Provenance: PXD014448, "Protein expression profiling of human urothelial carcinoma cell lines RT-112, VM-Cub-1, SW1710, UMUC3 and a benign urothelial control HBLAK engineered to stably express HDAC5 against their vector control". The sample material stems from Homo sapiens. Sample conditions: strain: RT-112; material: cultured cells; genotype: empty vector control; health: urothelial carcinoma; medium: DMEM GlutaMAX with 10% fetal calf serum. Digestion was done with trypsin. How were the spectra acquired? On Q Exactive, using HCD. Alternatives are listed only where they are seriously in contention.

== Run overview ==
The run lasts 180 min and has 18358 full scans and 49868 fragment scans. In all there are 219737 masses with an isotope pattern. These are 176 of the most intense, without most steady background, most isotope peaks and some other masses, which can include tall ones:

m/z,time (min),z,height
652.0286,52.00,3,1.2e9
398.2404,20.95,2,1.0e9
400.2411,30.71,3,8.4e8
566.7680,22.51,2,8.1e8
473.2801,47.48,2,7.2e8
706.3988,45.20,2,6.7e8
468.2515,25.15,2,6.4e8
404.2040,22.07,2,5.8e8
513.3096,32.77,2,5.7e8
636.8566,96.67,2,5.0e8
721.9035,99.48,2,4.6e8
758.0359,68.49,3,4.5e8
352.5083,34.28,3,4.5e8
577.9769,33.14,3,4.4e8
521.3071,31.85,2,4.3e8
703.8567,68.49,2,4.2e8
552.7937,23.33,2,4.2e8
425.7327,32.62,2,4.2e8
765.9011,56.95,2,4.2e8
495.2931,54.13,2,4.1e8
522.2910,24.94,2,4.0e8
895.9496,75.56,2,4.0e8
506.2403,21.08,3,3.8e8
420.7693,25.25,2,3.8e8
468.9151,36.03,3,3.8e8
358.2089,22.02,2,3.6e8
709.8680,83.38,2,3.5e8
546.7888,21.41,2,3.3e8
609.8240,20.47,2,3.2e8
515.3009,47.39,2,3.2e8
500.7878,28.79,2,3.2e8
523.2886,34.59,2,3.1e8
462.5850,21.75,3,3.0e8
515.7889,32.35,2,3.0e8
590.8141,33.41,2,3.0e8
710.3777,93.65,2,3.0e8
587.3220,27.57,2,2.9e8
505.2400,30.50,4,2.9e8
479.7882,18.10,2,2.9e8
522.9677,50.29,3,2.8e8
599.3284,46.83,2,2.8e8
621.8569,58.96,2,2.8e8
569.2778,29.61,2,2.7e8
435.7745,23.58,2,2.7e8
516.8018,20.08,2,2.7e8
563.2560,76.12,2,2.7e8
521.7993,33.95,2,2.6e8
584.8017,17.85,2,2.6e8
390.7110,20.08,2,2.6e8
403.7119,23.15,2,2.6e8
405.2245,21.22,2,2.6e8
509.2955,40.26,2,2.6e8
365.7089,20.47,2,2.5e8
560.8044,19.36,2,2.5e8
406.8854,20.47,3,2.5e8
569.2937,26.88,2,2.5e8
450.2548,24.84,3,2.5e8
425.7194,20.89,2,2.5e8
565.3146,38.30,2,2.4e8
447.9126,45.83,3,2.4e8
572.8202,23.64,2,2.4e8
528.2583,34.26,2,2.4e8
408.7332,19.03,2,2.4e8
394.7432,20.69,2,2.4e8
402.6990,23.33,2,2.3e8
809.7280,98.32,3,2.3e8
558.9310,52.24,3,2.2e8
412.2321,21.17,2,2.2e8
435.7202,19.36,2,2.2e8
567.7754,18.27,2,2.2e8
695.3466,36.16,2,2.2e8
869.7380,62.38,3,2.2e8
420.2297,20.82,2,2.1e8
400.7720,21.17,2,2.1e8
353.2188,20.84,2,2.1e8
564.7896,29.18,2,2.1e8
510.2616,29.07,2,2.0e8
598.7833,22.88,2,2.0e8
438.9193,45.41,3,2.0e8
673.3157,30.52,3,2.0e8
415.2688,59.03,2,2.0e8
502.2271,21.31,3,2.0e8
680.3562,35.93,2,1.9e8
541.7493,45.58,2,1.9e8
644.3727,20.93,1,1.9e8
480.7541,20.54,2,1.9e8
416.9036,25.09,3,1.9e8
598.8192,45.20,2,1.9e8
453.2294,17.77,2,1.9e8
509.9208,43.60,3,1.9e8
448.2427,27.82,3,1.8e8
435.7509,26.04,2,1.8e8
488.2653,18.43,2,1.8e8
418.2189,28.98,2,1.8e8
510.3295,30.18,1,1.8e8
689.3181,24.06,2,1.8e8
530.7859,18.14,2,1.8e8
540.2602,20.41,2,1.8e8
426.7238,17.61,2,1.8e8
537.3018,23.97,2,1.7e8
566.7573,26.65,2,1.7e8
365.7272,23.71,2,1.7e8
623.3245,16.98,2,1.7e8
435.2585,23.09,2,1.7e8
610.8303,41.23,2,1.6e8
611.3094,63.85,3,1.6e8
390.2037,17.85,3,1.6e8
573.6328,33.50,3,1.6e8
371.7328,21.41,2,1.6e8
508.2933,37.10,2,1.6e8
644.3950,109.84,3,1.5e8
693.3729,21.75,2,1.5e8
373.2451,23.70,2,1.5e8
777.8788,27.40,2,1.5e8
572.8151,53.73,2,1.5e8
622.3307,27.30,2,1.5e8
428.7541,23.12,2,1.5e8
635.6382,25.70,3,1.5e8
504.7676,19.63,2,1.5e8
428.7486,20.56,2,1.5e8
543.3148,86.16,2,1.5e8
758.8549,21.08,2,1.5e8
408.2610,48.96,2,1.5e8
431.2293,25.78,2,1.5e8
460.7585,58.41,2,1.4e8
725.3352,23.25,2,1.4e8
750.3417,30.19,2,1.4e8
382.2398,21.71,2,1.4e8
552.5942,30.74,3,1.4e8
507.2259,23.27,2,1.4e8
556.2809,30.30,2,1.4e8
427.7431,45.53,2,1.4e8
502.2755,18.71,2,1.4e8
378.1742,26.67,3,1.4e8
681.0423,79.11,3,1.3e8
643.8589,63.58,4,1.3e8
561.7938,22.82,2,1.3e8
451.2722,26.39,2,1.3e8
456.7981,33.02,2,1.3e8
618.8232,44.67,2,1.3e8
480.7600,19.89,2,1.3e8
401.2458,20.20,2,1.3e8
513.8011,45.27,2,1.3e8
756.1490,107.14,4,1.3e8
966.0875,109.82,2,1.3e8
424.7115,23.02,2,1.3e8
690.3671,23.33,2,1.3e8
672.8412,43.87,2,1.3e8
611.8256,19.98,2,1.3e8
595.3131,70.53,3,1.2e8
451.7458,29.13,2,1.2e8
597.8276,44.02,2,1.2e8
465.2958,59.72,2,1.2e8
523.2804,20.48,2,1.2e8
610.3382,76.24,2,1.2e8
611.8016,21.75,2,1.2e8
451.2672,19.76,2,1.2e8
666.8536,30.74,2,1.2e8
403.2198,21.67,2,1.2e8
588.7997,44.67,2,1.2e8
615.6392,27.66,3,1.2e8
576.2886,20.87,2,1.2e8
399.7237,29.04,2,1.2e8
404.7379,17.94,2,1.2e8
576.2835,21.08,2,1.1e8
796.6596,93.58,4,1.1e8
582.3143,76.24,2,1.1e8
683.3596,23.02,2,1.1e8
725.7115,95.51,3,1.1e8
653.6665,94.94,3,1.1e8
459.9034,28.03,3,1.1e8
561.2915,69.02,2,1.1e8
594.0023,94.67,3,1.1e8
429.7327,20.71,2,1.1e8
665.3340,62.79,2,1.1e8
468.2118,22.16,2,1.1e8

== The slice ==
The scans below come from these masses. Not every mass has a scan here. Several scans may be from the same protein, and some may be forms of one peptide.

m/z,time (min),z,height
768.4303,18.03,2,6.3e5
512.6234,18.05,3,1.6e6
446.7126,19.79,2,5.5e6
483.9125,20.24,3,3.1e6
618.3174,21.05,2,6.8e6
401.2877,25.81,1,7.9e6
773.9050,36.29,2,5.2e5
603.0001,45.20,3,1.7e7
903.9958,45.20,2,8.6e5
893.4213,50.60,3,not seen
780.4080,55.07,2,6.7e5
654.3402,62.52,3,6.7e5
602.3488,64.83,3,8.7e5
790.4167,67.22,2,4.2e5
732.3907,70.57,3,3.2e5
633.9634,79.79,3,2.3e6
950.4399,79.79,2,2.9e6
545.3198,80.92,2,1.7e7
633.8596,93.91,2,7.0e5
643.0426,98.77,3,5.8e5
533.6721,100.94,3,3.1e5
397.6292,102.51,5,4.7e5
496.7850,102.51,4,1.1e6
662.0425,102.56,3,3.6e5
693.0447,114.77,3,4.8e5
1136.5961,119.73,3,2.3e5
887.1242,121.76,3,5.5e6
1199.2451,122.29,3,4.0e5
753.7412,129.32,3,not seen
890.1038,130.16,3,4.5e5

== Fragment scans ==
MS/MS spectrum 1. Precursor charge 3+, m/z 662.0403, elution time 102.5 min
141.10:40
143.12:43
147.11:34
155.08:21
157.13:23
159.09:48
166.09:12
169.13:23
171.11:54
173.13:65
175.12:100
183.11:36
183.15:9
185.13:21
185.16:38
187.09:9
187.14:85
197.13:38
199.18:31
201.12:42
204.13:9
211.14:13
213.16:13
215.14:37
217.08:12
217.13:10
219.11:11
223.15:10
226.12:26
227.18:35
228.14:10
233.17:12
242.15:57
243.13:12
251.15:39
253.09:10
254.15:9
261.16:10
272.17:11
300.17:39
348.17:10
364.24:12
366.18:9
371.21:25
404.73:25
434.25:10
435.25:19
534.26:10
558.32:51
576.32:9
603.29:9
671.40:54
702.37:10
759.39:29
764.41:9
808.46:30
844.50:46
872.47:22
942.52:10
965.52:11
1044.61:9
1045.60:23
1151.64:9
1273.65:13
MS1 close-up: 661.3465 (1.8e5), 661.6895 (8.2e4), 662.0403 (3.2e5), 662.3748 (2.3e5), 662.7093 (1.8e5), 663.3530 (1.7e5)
Sequence: GLALHDILTEIHLFVHR
Certainty: 90%
Explained peaks: [(175.12, "y1+"), (558.32, "y4+"), (671.40, "y5+"), (808.46, "y6+"), (404.73, "y6++"), (1151.64, "y9+"), (576.32, "y9++"), (171.11, "b2+"), (242.15, "b3+"), (143.12, "a2+"), (364.24, "internal-IHL"), (366.18, "internal-LHD")]

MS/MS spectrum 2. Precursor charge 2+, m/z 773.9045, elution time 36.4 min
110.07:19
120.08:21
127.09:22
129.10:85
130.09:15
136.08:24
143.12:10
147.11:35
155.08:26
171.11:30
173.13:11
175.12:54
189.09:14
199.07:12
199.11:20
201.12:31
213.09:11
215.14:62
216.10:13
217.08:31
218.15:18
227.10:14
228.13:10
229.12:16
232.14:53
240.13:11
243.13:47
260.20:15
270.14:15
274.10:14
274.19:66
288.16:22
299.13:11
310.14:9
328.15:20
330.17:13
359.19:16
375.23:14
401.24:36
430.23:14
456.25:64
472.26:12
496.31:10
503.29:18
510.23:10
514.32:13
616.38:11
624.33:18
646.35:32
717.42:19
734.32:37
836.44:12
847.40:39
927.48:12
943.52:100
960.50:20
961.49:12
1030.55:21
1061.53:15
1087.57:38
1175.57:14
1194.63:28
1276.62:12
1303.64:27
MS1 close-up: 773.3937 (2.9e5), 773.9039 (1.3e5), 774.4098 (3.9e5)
Sequence: TPGPPGLTTTPAPPDK
Certainty: 90%
Explained peaks: [(147.11, "y1+"), (359.19, "y3+"), (456.25, "y4+"), (624.33, "y6+"), (927.48, "y9+"), (1194.63, "y12+"), (646.35, "y13++"), (199.11, "b2+"), (129.10, "y1-H2O+"), (130.09, "y1-NH3+"), (171.11, "a2+"), (228.13, "a3+")]
Probably mixed in: LGVTNTIISHYDGR/2 at m/z 773.40, with y1+ 175.12, y2+ 232.14, y4+ 510.23, y6+ 734.32, y7+ 847.40, y9+ 1061.53, y10+ 1175.57, y11+ 1276.62

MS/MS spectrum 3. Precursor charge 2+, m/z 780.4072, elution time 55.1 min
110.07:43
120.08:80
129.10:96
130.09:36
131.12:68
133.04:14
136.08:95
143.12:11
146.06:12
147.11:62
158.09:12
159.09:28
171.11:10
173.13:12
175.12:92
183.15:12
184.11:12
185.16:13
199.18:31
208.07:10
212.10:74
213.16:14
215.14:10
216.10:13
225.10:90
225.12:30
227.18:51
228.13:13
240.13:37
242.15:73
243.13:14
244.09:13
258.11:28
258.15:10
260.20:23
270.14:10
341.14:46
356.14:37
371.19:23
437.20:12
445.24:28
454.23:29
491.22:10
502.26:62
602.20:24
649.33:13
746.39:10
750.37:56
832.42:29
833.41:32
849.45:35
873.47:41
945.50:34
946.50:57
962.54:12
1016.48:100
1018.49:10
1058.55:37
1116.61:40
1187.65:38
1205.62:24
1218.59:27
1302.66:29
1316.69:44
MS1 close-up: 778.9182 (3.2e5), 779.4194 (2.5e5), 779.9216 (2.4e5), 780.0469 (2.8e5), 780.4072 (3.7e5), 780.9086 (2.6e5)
Sequence: ASVPNELVTFGPNSK
Certainty: 99%
Explained peaks: [(147.11, "y1+"), (445.24, "y4+"), (502.26, "y5+"), (649.33, "y6+"), (750.37, "y7+"), (849.45, "y8+"), (962.54, "y9+"), (1205.62, "y11+"), (1302.66, "y12+"), (258.15, "b3+"), (1058.55, "b10+"), (129.10, "y1-H2O+"), (130.09, "y1-NH3+"), (832.42, "y8-NH3+"), (945.50, "y9-NH3+"), (240.13, "b3-H2O+"), (341.14, "internal-PNE"), (454.23, "internal-PNEL"), (120.08, "F immonium")]

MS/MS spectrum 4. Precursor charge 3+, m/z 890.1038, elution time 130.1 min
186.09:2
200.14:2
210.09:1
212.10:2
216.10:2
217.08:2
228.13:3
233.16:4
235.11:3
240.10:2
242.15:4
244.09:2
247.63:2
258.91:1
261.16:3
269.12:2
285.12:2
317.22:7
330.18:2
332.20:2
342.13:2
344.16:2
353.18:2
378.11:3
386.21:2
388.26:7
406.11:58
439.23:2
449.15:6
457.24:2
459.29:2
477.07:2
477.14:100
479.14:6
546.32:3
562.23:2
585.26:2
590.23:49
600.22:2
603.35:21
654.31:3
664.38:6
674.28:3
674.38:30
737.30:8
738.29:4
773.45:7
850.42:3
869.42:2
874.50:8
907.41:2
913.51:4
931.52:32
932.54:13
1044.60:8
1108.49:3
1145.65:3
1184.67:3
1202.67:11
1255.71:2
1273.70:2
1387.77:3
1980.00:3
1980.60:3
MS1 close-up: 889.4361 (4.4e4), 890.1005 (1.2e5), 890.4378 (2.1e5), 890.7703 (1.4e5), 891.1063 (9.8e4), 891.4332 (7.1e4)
Sequence: C[Pyro-carbamidomethyl]DFALFLGASSENAGTLGTVAGSAAGLK
Certainty: 70%
Explained peaks: [(317.22, "y3+"), (388.26, "y4+"), (459.29, "y5+"), (546.32, "y6+"), (603.35, "y7+"), (674.38, "y8+"), (773.45, "y9+"), (874.50, "y10+"), (931.52, "y11+"), (1044.60, "y12+"), (1145.65, "y13+"), (1202.67, "y14+"), (1273.70, "y15+"), (1387.77, "y16+"), (406.11, "b3+"), (477.14, "b4+"), (590.23, "b5+"), (737.30, "b6+"), (907.41, "b8+"), (913.51, "y11-H2O+"), (1184.67, "y14-H2O+"), (1255.71, "y15-H2O+"), (378.11, "a3+"), (449.15, "a4+"), (562.23, "a5+"), (186.09, "internal-NA"), (216.10, "internal-GAS"), (217.08, "internal-SE"), (228.13, "internal-VAG"), (233.16, "internal-LF-CO"), (242.15, "internal-LGA"), (244.09, "internal-EN"), (261.16, "internal-LF"), (332.20, "internal-FAL"), (344.16, "internal-NAGT")]

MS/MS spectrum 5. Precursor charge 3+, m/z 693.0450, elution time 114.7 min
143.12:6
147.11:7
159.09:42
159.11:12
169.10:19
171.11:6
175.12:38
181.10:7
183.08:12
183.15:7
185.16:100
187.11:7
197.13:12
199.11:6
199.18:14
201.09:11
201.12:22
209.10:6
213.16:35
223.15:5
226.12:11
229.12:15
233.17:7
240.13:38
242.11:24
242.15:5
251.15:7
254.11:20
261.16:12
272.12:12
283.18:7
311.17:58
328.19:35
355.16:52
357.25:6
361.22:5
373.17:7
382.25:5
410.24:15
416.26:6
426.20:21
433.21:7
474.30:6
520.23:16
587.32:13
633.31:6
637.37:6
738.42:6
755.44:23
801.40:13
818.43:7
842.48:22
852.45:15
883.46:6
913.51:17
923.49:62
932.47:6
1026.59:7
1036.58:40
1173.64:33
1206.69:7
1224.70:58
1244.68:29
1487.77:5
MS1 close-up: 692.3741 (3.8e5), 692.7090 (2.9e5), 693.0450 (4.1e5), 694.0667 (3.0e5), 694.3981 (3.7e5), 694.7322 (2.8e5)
Sequence: [Acetyl]-ASATAPAAAVPTLASPLEQLR
Certainty: 90%
Explained peaks: [(175.12, "y1+"), (416.26, "y3+"), (755.44, "y6+"), (842.48, "y7+"), (913.51, "y8+"), (1026.59, "y9+"), (1224.70, "y11+"), (201.09, "b2+"), (272.12, "b3+"), (373.17, "b4+"), (1206.69, "y11-H2O+"), (183.08, "b2-H2O+"), (254.11, "b3-H2O+"), (355.16, "b4-H2O+"), (426.20, "b5-H2O+"), (240.13, "internal-APA"), (242.15, "internal-AAV"), (311.17, "internal-APAA"), (410.24, "internal-PAAAV")]

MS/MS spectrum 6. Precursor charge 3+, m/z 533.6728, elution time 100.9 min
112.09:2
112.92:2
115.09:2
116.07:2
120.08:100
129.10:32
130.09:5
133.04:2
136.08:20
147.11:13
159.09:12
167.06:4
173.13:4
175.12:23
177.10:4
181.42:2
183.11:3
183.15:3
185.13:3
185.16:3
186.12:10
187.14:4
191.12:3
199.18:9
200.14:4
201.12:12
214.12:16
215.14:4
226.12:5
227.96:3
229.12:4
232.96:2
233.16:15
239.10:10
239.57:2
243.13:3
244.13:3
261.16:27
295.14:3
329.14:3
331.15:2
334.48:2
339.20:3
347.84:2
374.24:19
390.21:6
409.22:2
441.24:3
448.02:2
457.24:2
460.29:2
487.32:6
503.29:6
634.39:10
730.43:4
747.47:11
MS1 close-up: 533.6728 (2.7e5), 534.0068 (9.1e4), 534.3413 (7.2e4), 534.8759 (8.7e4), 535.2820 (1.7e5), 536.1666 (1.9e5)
Sequence: AKVNVNLLIFLLNK
Certainty: 99%
Explained peaks: [(147.11, "y1+"), (261.16, "y2+"), (374.24, "y3+"), (487.32, "y4+"), (634.39, "y5+"), (747.47, "y6+"), (200.14, "b2+"), (129.10, "y1-H2O+"), (130.09, "y1-NH3+"), (244.13, "y2-NH3+"), (183.11, "b2-NH3+"), (186.12, "internal-VN-CO"), (214.12, "internal-VN"), (120.08, "F immonium")]

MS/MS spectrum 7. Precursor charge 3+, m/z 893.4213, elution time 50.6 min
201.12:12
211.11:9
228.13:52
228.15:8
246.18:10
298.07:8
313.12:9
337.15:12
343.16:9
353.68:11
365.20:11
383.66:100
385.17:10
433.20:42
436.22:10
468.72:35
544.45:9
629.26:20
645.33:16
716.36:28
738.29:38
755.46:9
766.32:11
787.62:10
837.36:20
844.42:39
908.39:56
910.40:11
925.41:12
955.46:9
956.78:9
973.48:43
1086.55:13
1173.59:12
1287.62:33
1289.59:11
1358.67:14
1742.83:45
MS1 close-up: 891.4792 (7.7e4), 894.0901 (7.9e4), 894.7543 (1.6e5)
Sequence: M[Oxidation]AE[Dehydrated]IGEHVAPSEAANSLEQAQAAAER
Certainty: 20%
Alternative assignments: M[Oxidation]AEIGE[Dehydrated]HVAPSEAANSLEQAQAAAER (20%)
Explained peaks for the first candidate: [(645.33, "y6+"), (716.36, "y7+"), (844.42, "y8+"), (973.48, "y9+"), (1086.55, "y10+"), (1173.59, "y11+"), (1287.62, "y12+"), (1358.67, "y13+"), (1742.83, "y17+"), (629.26, "b6+"), (766.32, "b7+"), (383.66, "b7++"), (433.20, "b8++"), (468.72, "b9++"), (955.46, "y9-H2O+"), (436.22, "b5-CH4SO+"), (201.12, "internal-SL"), (343.16, "internal-AAAE"), (385.17, "internal-APSE")]

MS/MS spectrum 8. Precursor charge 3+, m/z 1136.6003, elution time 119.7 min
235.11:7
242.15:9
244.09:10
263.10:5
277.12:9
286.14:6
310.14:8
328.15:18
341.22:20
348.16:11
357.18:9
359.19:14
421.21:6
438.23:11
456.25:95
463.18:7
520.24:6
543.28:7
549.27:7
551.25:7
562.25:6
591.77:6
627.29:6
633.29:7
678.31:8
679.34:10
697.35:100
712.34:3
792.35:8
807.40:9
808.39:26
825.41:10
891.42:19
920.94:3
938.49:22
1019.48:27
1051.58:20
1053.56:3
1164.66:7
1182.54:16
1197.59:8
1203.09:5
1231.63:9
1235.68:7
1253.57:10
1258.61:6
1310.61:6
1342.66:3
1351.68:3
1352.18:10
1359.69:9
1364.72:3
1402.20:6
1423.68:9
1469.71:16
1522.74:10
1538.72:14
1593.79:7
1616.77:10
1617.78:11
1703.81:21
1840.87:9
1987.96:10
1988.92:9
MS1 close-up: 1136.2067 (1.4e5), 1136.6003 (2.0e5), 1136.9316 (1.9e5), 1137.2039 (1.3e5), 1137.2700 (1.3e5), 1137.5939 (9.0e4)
Sequence: LQDPDSDQPLNSLDVKPLRKPRIPMETFR picked at isotope +2
Certainty: 40%
Explained peaks: [(242.15, "b2+"), (357.18, "b3+"), (1310.61, "b12+"), (1423.68, "b13+"), (1538.72, "b14+"), (438.23, "y7-H2O++"), (551.25, "b5-H2O+")]

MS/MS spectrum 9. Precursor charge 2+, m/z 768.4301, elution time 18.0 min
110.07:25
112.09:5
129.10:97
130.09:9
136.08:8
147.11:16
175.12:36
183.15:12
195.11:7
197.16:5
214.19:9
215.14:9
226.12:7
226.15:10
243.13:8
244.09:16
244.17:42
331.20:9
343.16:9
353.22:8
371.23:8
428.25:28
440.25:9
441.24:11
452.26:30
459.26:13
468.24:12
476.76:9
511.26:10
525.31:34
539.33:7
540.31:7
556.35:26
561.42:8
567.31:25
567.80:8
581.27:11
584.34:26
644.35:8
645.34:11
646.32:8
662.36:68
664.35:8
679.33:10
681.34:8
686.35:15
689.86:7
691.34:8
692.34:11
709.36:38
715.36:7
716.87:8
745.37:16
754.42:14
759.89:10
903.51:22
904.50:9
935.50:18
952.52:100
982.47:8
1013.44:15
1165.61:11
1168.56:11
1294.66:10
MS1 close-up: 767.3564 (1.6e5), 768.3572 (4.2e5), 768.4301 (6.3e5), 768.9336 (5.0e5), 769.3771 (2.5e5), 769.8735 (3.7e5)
Sequence: KIENVPTGPNNKPK
Certainty: 90%
Explained peaks: [(147.11, "y1+"), (244.17, "y2+"), (754.42, "y7+"), (952.52, "y9+"), (476.76, "y9++"), (1294.66, "y12+"), (371.23, "b3+"), (584.34, "b5+"), (129.10, "y1-H2O+"), (130.09, "y1-NH3+"), (226.15, "y2-H2O+"), (935.50, "y9-NH3+"), (353.22, "b3-H2O+"), (468.24, "b4-NH3+"), (567.31, "b5-NH3+"), (214.19, "a2+"), (556.35, "a5+"), (343.16, "internal-ENV"), (581.27, "internal-PTGPNN")]

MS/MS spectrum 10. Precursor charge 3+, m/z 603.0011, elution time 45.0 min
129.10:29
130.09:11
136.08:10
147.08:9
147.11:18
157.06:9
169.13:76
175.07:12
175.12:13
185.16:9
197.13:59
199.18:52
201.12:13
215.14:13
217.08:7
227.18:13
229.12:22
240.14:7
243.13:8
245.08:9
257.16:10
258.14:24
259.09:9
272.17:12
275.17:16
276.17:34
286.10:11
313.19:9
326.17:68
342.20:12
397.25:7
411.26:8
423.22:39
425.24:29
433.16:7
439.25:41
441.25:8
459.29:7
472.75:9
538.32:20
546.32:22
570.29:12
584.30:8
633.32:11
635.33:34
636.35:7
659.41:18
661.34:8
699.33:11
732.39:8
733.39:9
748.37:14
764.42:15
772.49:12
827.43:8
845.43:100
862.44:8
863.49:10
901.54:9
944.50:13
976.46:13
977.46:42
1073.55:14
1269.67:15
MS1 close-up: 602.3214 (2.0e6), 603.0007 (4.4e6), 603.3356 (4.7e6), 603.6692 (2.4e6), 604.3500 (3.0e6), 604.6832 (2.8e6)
Sequence: VPVELPVEVPSKQEEK
Certainty: 99%
Explained peaks: [(147.11, "y1+"), (661.34, "y5+"), (748.37, "y6+"), (845.43, "y7+"), (423.22, "y7++"), (944.50, "y8+"), (472.75, "y8++"), (1073.55, "y9+"), (1269.67, "y11+"), (635.33, "y11++"), (197.13, "b2+"), (425.24, "b4+"), (538.32, "b5+"), (863.49, "b8+"), (129.10, "y1-H2O+"), (130.09, "y1-NH3+"), (258.14, "y2-H2O+"), (827.43, "y7-H2O+"), (169.13, "a2+"), (397.25, "a4+"), (201.12, "internal-VE-CO"), (215.14, "internal-EL-CO"), (229.12, "internal-VE"), (243.13, "internal-EL"), (257.16, "internal-KQ"), (259.09, "internal-EE"), (313.19, "internal-PSK"), (326.17, "internal-PVE"), (439.25, "internal-PVEL"), (441.25, "internal-PSKQ"), (570.29, "internal-PSKQE"), (699.33, "internal-PSKQEE")]
Probably mixed in: LIDEVIEDTR/2 at m/z 601.82, with y1+ 175.12, b2+ 227.18, y2+ 276.17, b3+ 342.20, y5+ 633.32, y6+ 732.39, y8+ 976.46

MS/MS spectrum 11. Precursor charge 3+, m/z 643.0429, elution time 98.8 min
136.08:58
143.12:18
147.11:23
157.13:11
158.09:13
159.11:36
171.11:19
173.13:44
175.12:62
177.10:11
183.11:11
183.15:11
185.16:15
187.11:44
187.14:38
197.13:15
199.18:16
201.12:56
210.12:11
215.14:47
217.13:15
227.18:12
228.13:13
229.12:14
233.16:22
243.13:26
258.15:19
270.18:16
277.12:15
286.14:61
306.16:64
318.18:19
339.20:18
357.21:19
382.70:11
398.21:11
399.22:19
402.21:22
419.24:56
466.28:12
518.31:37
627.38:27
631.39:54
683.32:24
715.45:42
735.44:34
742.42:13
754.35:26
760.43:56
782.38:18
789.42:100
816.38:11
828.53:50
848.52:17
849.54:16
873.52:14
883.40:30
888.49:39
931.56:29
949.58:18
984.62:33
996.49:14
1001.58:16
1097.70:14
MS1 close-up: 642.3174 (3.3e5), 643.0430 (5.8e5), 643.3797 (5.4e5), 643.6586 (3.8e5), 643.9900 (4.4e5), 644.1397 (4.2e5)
Sequence: [Carbamidomethyl]-VLTMAPGLITLEIVPFR
Certainty: 35%
Explained peaks: [(175.12, "y1+"), (419.24, "y3+"), (210.12, "y3++"), (518.31, "y4+"), (631.39, "y5+"), (760.43, "y6+"), (873.52, "y7+"), (270.18, "b2+"), (158.09, "y1-NH3+"), (402.21, "y3-NH3+"), (339.20, "internal-APGL")]

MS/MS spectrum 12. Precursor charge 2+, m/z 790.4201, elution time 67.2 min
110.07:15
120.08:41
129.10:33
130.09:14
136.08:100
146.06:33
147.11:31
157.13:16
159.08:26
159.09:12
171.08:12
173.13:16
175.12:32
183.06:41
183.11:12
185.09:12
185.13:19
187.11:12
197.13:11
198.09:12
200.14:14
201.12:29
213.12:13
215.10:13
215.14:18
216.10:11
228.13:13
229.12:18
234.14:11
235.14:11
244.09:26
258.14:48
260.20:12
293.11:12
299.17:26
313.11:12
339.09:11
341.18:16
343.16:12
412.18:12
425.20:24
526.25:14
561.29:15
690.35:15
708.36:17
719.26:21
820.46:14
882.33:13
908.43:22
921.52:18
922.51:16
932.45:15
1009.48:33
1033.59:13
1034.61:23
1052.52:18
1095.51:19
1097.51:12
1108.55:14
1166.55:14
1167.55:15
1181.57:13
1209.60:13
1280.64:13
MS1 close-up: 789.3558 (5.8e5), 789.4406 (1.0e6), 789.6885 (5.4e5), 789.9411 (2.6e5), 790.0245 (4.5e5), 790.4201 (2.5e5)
Sequence: TGVLTVTGPLDYESK
Certainty: 90%
Explained peaks: [(147.11, "y1+"), (234.14, "y2+"), (526.25, "y4+"), (908.43, "y8+"), (1009.48, "y9+"), (1108.55, "y10+"), (1209.60, "y11+"), (159.08, "b2+"), (258.14, "b3+"), (129.10, "y1-H2O+"), (130.09, "y1-NH3+"), (136.08, "Y immonium")]

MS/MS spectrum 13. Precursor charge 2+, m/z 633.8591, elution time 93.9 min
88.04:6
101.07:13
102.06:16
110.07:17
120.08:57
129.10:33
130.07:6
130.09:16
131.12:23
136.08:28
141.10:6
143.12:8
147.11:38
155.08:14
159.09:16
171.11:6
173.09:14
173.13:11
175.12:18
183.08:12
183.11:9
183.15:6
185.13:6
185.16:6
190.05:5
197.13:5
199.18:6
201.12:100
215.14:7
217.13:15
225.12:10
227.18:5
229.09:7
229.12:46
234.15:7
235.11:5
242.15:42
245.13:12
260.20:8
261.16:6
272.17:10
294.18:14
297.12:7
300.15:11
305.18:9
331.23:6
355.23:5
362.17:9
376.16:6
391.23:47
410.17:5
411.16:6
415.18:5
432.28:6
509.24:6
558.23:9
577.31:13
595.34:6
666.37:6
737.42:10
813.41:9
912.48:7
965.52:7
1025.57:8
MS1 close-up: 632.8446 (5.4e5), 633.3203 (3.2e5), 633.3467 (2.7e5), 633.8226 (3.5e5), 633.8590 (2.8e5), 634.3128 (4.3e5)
Sequence: LQIVFDFVASK
Certainty: 99%
Explained peaks: [(147.11, "y1+"), (234.15, "y2+"), (305.18, "y3+"), (813.41, "y7+"), (912.48, "y8+"), (1025.57, "y9+"), (577.31, "y10++"), (242.15, "b2+"), (355.23, "b3+"), (129.10, "y1-H2O+"), (130.09, "y1-NH3+"), (225.12, "b2-NH3+"), (362.17, "internal-VFD"), (410.17, "internal-FDF"), (509.24, "internal-VFDF"), (88.04, "D immonium"), (101.07, "Q immonium"), (120.08, "F immonium")]
Probably mixed in: DLADLAAYTALK/2 at m/z 632.85, with b2+ 229.12, y2+ 260.20, b3+ 300.15, y3+ 331.23, b4+ 415.18, y4+ 432.28, y5+ 595.34, y7+ 737.42

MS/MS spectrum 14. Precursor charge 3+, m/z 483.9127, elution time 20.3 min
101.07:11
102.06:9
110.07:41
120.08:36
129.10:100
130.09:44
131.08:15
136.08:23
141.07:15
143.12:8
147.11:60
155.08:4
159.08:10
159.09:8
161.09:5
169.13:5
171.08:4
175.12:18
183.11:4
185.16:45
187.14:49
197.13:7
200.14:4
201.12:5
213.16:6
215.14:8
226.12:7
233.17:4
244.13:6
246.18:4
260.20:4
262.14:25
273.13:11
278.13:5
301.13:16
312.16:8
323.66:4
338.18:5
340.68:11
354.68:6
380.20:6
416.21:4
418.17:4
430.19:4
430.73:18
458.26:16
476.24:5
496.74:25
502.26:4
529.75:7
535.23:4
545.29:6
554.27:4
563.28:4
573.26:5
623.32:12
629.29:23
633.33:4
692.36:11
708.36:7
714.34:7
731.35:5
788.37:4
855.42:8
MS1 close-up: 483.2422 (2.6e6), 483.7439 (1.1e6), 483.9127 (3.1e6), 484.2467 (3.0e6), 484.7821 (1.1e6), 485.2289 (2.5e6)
Sequence: unidentified

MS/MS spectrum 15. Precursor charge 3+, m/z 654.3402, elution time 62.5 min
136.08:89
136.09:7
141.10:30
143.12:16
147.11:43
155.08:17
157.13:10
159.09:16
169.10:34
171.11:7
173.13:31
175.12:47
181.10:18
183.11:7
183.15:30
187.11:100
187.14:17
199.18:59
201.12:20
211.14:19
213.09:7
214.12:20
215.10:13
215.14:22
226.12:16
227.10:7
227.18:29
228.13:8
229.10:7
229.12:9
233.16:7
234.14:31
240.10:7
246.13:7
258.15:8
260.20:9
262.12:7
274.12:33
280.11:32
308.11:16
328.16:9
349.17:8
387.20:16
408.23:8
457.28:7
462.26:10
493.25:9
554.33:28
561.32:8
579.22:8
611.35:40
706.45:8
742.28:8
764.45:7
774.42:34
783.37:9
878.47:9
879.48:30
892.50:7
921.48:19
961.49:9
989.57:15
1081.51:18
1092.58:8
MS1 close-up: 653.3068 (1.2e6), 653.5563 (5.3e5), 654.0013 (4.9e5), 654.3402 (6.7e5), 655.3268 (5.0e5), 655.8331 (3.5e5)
Sequence: APLIC[Carbamidomethyl]TKEEVEEVLDSK picked at isotope +1
Certainty: 85%
Explained peaks: [(147.11, "y1+"), (234.14, "y2+"), (349.17, "y3+"), (462.26, "y4+"), (561.32, "y5+"), (783.37, "y13++"), (169.10, "b2+"), (141.10, "a2+")]

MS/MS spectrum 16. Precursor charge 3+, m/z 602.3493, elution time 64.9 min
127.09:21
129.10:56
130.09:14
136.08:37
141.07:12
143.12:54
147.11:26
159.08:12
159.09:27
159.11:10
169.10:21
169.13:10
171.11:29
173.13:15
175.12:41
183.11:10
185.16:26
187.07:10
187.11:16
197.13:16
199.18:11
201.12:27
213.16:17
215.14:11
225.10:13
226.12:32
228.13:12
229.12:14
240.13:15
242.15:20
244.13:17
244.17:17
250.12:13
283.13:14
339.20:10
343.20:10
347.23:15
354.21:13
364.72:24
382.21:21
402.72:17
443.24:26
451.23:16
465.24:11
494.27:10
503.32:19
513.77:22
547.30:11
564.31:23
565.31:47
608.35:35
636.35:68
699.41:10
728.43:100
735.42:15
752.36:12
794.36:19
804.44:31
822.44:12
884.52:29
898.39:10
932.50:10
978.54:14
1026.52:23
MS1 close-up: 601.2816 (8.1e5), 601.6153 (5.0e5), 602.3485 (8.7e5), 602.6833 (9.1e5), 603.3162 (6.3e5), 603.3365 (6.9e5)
Sequence: HSVLGAAVSVGVPQGVSLK
Certainty: 99%
Explained peaks: [(147.11, "y1+"), (347.23, "y3+"), (503.32, "y5+"), (728.43, "y7+"), (364.72, "y7++"), (884.52, "y9+"), (225.10, "b2+"), (494.27, "b5+"), (565.31, "b6+"), (636.35, "b7+"), (735.42, "b8+"), (822.44, "b9+"), (978.54, "b11+"), (129.10, "y1-H2O+"), (130.09, "y1-NH3+"), (215.14, "y4-NH3++"), (547.30, "b6-H2O+"), (804.44, "b9-H2O+"), (402.72, "b9-H2O++"), (608.35, "a7+"), (226.12, "internal-SVG-H2O"), (242.15, "internal-LGA"), (244.13, "internal-SVG"), (343.20, "internal-VSVG"), (382.21, "internal-GVPQ")]

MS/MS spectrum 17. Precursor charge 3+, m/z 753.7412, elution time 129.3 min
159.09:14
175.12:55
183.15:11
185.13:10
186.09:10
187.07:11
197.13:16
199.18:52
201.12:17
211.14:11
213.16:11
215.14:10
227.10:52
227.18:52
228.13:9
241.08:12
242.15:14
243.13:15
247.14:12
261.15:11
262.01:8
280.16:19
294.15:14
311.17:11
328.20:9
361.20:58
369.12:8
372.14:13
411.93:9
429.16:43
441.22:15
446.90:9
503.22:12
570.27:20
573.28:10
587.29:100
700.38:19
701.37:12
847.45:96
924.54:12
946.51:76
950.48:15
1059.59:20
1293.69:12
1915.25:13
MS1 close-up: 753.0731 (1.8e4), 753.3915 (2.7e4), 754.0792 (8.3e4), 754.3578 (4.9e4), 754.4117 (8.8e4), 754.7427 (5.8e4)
Sequence: LLESSPEPLSFIVFIPEWR
Certainty: 99%
Explained peaks: [(175.12, "y1+"), (361.20, "y2+"), (587.29, "y4+"), (294.15, "y4++"), (700.38, "y5+"), (847.45, "y6+"), (946.51, "y7+"), (1059.59, "y8+"), (1293.69, "y10+"), (227.18, "b2+"), (570.27, "y4-NH3+"), (199.18, "a2+"), (183.15, "internal-PL-CO"), (201.12, "internal-LS"), (211.14, "internal-PL"), (213.16, "internal-IV"), (215.14, "internal-LE-CO"), (227.10, "internal-PE"), (243.13, "internal-LE"), (247.14, "internal-VF"), (159.09, "W immonium")]

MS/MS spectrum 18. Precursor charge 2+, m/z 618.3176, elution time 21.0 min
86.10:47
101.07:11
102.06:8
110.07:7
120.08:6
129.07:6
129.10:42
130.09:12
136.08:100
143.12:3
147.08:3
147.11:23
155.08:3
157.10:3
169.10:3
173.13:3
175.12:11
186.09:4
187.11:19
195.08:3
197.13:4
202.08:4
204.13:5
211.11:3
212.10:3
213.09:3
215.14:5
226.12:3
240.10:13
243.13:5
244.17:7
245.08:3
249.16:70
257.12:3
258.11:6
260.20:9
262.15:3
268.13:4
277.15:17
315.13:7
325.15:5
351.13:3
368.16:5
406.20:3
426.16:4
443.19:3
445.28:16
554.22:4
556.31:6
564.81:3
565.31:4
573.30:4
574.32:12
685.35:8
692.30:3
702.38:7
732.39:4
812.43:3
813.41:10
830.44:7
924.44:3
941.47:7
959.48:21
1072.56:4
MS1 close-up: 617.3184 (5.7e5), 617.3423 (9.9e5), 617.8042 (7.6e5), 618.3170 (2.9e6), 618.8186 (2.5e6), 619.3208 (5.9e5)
Sequence: YLEQQEGQLK
Certainty: 99%
Explained peaks: [(147.11, "y1+"), (260.20, "y2+"), (445.28, "y4+"), (574.32, "y5+"), (702.38, "y6+"), (830.44, "y7+"), (959.48, "y8+"), (1072.56, "y9+"), (277.15, "b2+"), (406.20, "b3+"), (129.10, "y1-H2O+"), (130.09, "y1-NH3+"), (556.31, "y5-H2O+"), (685.35, "y6-NH3+"), (812.43, "y7-H2O+"), (813.41, "y7-NH3+"), (941.47, "y8-H2O+"), (249.16, "a2+"), (186.09, "internal-GQ"), (215.14, "internal-LE-CO"), (240.10, "internal-EQ-H2O"), (243.13, "internal-LE"), (257.12, "internal-QQ"), (258.11, "internal-EQ"), (315.13, "internal-QEG"), (443.19, "internal-QQEG"), (86.10, "L/I immonium"), (101.07, "Q immonium"), (102.06, "E immonium"), (136.08, "Y immonium")]

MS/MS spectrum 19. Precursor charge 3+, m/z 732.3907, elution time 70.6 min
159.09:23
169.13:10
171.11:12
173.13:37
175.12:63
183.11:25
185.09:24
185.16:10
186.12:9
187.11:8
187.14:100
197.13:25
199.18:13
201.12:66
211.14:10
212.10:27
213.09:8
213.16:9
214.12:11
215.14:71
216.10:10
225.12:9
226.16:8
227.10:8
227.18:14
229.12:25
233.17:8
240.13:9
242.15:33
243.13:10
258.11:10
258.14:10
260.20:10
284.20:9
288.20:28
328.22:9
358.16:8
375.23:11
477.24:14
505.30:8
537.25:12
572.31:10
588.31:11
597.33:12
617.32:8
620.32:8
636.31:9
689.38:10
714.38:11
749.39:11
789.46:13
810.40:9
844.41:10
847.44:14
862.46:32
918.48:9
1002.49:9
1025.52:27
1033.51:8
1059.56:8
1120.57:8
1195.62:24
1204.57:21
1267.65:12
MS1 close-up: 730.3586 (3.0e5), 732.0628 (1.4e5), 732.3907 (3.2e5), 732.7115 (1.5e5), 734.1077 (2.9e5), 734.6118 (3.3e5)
Sequence: not identified

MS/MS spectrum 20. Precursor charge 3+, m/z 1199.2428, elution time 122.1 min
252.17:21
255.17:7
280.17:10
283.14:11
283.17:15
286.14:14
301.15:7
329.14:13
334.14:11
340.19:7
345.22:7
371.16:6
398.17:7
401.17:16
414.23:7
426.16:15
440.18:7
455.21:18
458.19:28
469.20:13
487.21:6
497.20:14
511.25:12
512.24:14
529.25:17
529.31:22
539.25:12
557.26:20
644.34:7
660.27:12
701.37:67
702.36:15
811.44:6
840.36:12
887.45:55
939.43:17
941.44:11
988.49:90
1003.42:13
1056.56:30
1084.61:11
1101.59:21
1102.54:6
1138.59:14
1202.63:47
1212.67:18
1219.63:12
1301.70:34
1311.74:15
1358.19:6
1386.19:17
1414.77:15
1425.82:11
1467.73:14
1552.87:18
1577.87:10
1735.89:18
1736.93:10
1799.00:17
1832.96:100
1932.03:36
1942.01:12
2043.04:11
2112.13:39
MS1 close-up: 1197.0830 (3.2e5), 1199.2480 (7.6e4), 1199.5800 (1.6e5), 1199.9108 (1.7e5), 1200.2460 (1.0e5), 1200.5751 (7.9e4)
Sequence: no reliable match

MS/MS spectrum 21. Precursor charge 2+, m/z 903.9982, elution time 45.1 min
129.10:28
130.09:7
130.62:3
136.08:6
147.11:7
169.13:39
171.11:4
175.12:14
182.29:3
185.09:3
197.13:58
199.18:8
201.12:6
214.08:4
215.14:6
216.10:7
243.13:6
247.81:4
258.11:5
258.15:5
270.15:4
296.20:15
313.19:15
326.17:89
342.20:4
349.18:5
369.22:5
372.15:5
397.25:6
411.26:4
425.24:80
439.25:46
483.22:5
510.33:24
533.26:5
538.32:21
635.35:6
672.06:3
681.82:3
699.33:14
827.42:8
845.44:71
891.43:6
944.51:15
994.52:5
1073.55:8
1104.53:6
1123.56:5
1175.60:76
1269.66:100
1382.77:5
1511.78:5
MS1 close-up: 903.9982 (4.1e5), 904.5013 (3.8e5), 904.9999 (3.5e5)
The same neutral mass as scan 10, in a different charge state and at about the same time. Recurring here: scan 10's b2+, b4+, b5+, y1+, y7+, y8+, y9+ and y11+.
Sequence: VPVELPVEVPSKQEEK
Certainty: 99%
Explained peaks: [(147.11, "y1+"), (533.26, "y4+"), (845.44, "y7+"), (944.51, "y8+"), (1073.55, "y9+"), (1269.66, "y11+"), (1511.78, "y13+"), (197.13, "b2+"), (296.20, "b3+"), (425.24, "b4+"), (538.32, "b5+"), (129.10, "y1-H2O+"), (130.09, "y1-NH3+"), (258.15, "y2-H2O+"), (827.42, "y7-H2O+"), (169.13, "a2+"), (397.25, "a4+"), (510.33, "a5+"), (185.09, "internal-PS"), (215.14, "internal-EL-CO"), (243.13, "internal-EL"), (258.11, "internal-QE"), (313.19, "internal-PSK"), (326.17, "internal-PVE"), (342.20, "internal-VEL"), (439.25, "internal-PVEL"), (699.33, "internal-PSKQEE")]

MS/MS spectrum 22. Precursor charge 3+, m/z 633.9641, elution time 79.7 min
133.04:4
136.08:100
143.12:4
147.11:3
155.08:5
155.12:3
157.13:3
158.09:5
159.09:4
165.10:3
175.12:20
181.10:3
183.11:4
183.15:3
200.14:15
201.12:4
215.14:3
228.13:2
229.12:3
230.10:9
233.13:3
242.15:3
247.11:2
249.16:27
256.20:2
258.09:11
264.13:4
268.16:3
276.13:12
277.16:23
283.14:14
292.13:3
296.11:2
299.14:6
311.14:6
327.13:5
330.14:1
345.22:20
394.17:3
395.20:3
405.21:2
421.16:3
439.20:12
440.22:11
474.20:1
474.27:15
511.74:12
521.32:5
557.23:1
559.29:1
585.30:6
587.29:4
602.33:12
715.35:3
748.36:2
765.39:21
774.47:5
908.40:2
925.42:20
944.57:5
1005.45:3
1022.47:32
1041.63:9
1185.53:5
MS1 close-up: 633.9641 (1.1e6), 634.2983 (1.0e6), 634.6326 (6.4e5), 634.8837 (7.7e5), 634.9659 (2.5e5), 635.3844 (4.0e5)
Sequence: LYYFQYPC[Carbamidomethyl]YQEGLR
Certainty: 99%
Explained peaks: [(175.12, "y1+"), (345.22, "y3+"), (474.27, "y4+"), (602.33, "y5+"), (765.39, "y6+"), (925.42, "y7+"), (1022.47, "y8+"), (511.74, "y8++"), (1185.53, "y9+"), (277.16, "b2+"), (440.22, "b3+"), (587.29, "b4+"), (715.35, "b5+"), (158.09, "y1-NH3+"), (585.30, "y5-NH3+"), (748.36, "y6-NH3+"), (908.40, "y7-NH3+"), (1005.45, "y8-NH3+"), (249.16, "a2+"), (230.10, "internal-PC[Carbamidomethyl]-CO"), (258.09, "internal-PC[Carbamidomethyl]"), (264.13, "internal-QY-CO"), (276.13, "internal-FQ"), (283.14, "internal-YF-CO"), (292.13, "internal-QY"), (299.14, "internal-YY-CO"), (311.14, "internal-YF"), (327.13, "internal-YY"), (421.16, "internal-YPC[Carbamidomethyl]"), (439.20, "internal-YFQ"), (474.20, "internal-YYF"), (133.04, "C(cam) immonium"), (136.08, "Y immonium")]

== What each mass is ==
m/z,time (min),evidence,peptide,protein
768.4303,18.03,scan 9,KIENVPTGPNNKPK,PPIH
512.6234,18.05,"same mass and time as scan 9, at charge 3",KIENVPTGPNNKPK,PPIH
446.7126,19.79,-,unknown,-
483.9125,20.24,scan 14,unknown,-
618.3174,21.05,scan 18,YLEQQEGQLK,IVL
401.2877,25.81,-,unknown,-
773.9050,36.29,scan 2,TPGPPGLTTTPAPPDK,RAI1
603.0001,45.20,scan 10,VPVELPVEVPSKQEEK,IVL
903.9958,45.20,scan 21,VPVELPVEVPSKQEEK,IVL
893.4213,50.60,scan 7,M[Oxidation]AE[Dehydrated]IGEHVAPSEAANSLEQAQAAAER (only a guess),"CAD, if the peptide is right"
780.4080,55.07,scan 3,ASVPNELVTFGPNSK,FAT2
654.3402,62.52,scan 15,APLIC[Carbamidomethyl]TKEEVEEVLDSK picked at isotope +1,RAI1
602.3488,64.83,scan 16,HSVLGAAVSVGVPQGVSLK,DNAJC11
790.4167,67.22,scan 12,TGVLTVTGPLDYESK,FAT2
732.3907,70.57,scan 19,unknown,-
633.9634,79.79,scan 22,LYYFQYPC[Carbamidomethyl]YQEGLR,APOBEC3C
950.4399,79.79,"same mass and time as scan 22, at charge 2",LYYFQYPC[Carbamidomethyl]YQEGLR,APOBEC3C
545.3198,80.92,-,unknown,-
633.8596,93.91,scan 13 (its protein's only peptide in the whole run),LQIVFDFVASK,FAF1 (rests on one peptide)
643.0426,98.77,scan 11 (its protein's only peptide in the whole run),[Carbamidomethyl]-VLTMAPGLITLEIVPFR (only a guess),"PAPSS1, if the peptide is right (rests on one peptide)"
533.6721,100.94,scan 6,AKVNVNLLIFLLNK,IQGAP1 (or a close relative)
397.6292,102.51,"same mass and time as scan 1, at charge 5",GLALHDILTEIHLFVHR,RFC5
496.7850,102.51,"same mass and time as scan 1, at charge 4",GLALHDILTEIHLFVHR,RFC5
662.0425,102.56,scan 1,GLALHDILTEIHLFVHR,RFC5
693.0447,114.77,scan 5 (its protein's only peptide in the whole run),[Acetyl]-ASATAPAAAVPTLASPLEQLR,CCNDBP1 (rests on one peptide)
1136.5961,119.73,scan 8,LQDPDSDQPLNSLDVKPLRKPRIPMETFR picked at isotope +2 (only a guess),"TMPRSS4, if the peptide is right"
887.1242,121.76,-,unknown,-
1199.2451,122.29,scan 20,unknown,-
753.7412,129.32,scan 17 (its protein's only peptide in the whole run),LLESSPEPLSFIVFIPEWR,PCIF1 (rests on one peptide)
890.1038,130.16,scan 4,C[Pyro-carbamidomethyl]DFALFLGASSENAGTLGTVAGSAAGLK (uncertain),"CAD, if the peptide is right"

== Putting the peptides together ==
- Scans 2 and 15: 2 peptides of Retinoic acid-induced protein 1 (RAI1, Q7Z5J4). These scans cover residues 895-911 and 1068-1083 of its 1906 residues.
- Scans 3 and 12: 2 peptides of Protocadherin Fat 2 (FAT2, Q9NYQ8). These scans cover residues 2222-2236 and 4122-4136 of its 4349 residues.
- Scans 10, 18 and 21: 2 peptides of Involucrin (IVL, P07476). These scans cover residues 47-62 and 285-294 of its 585 residues.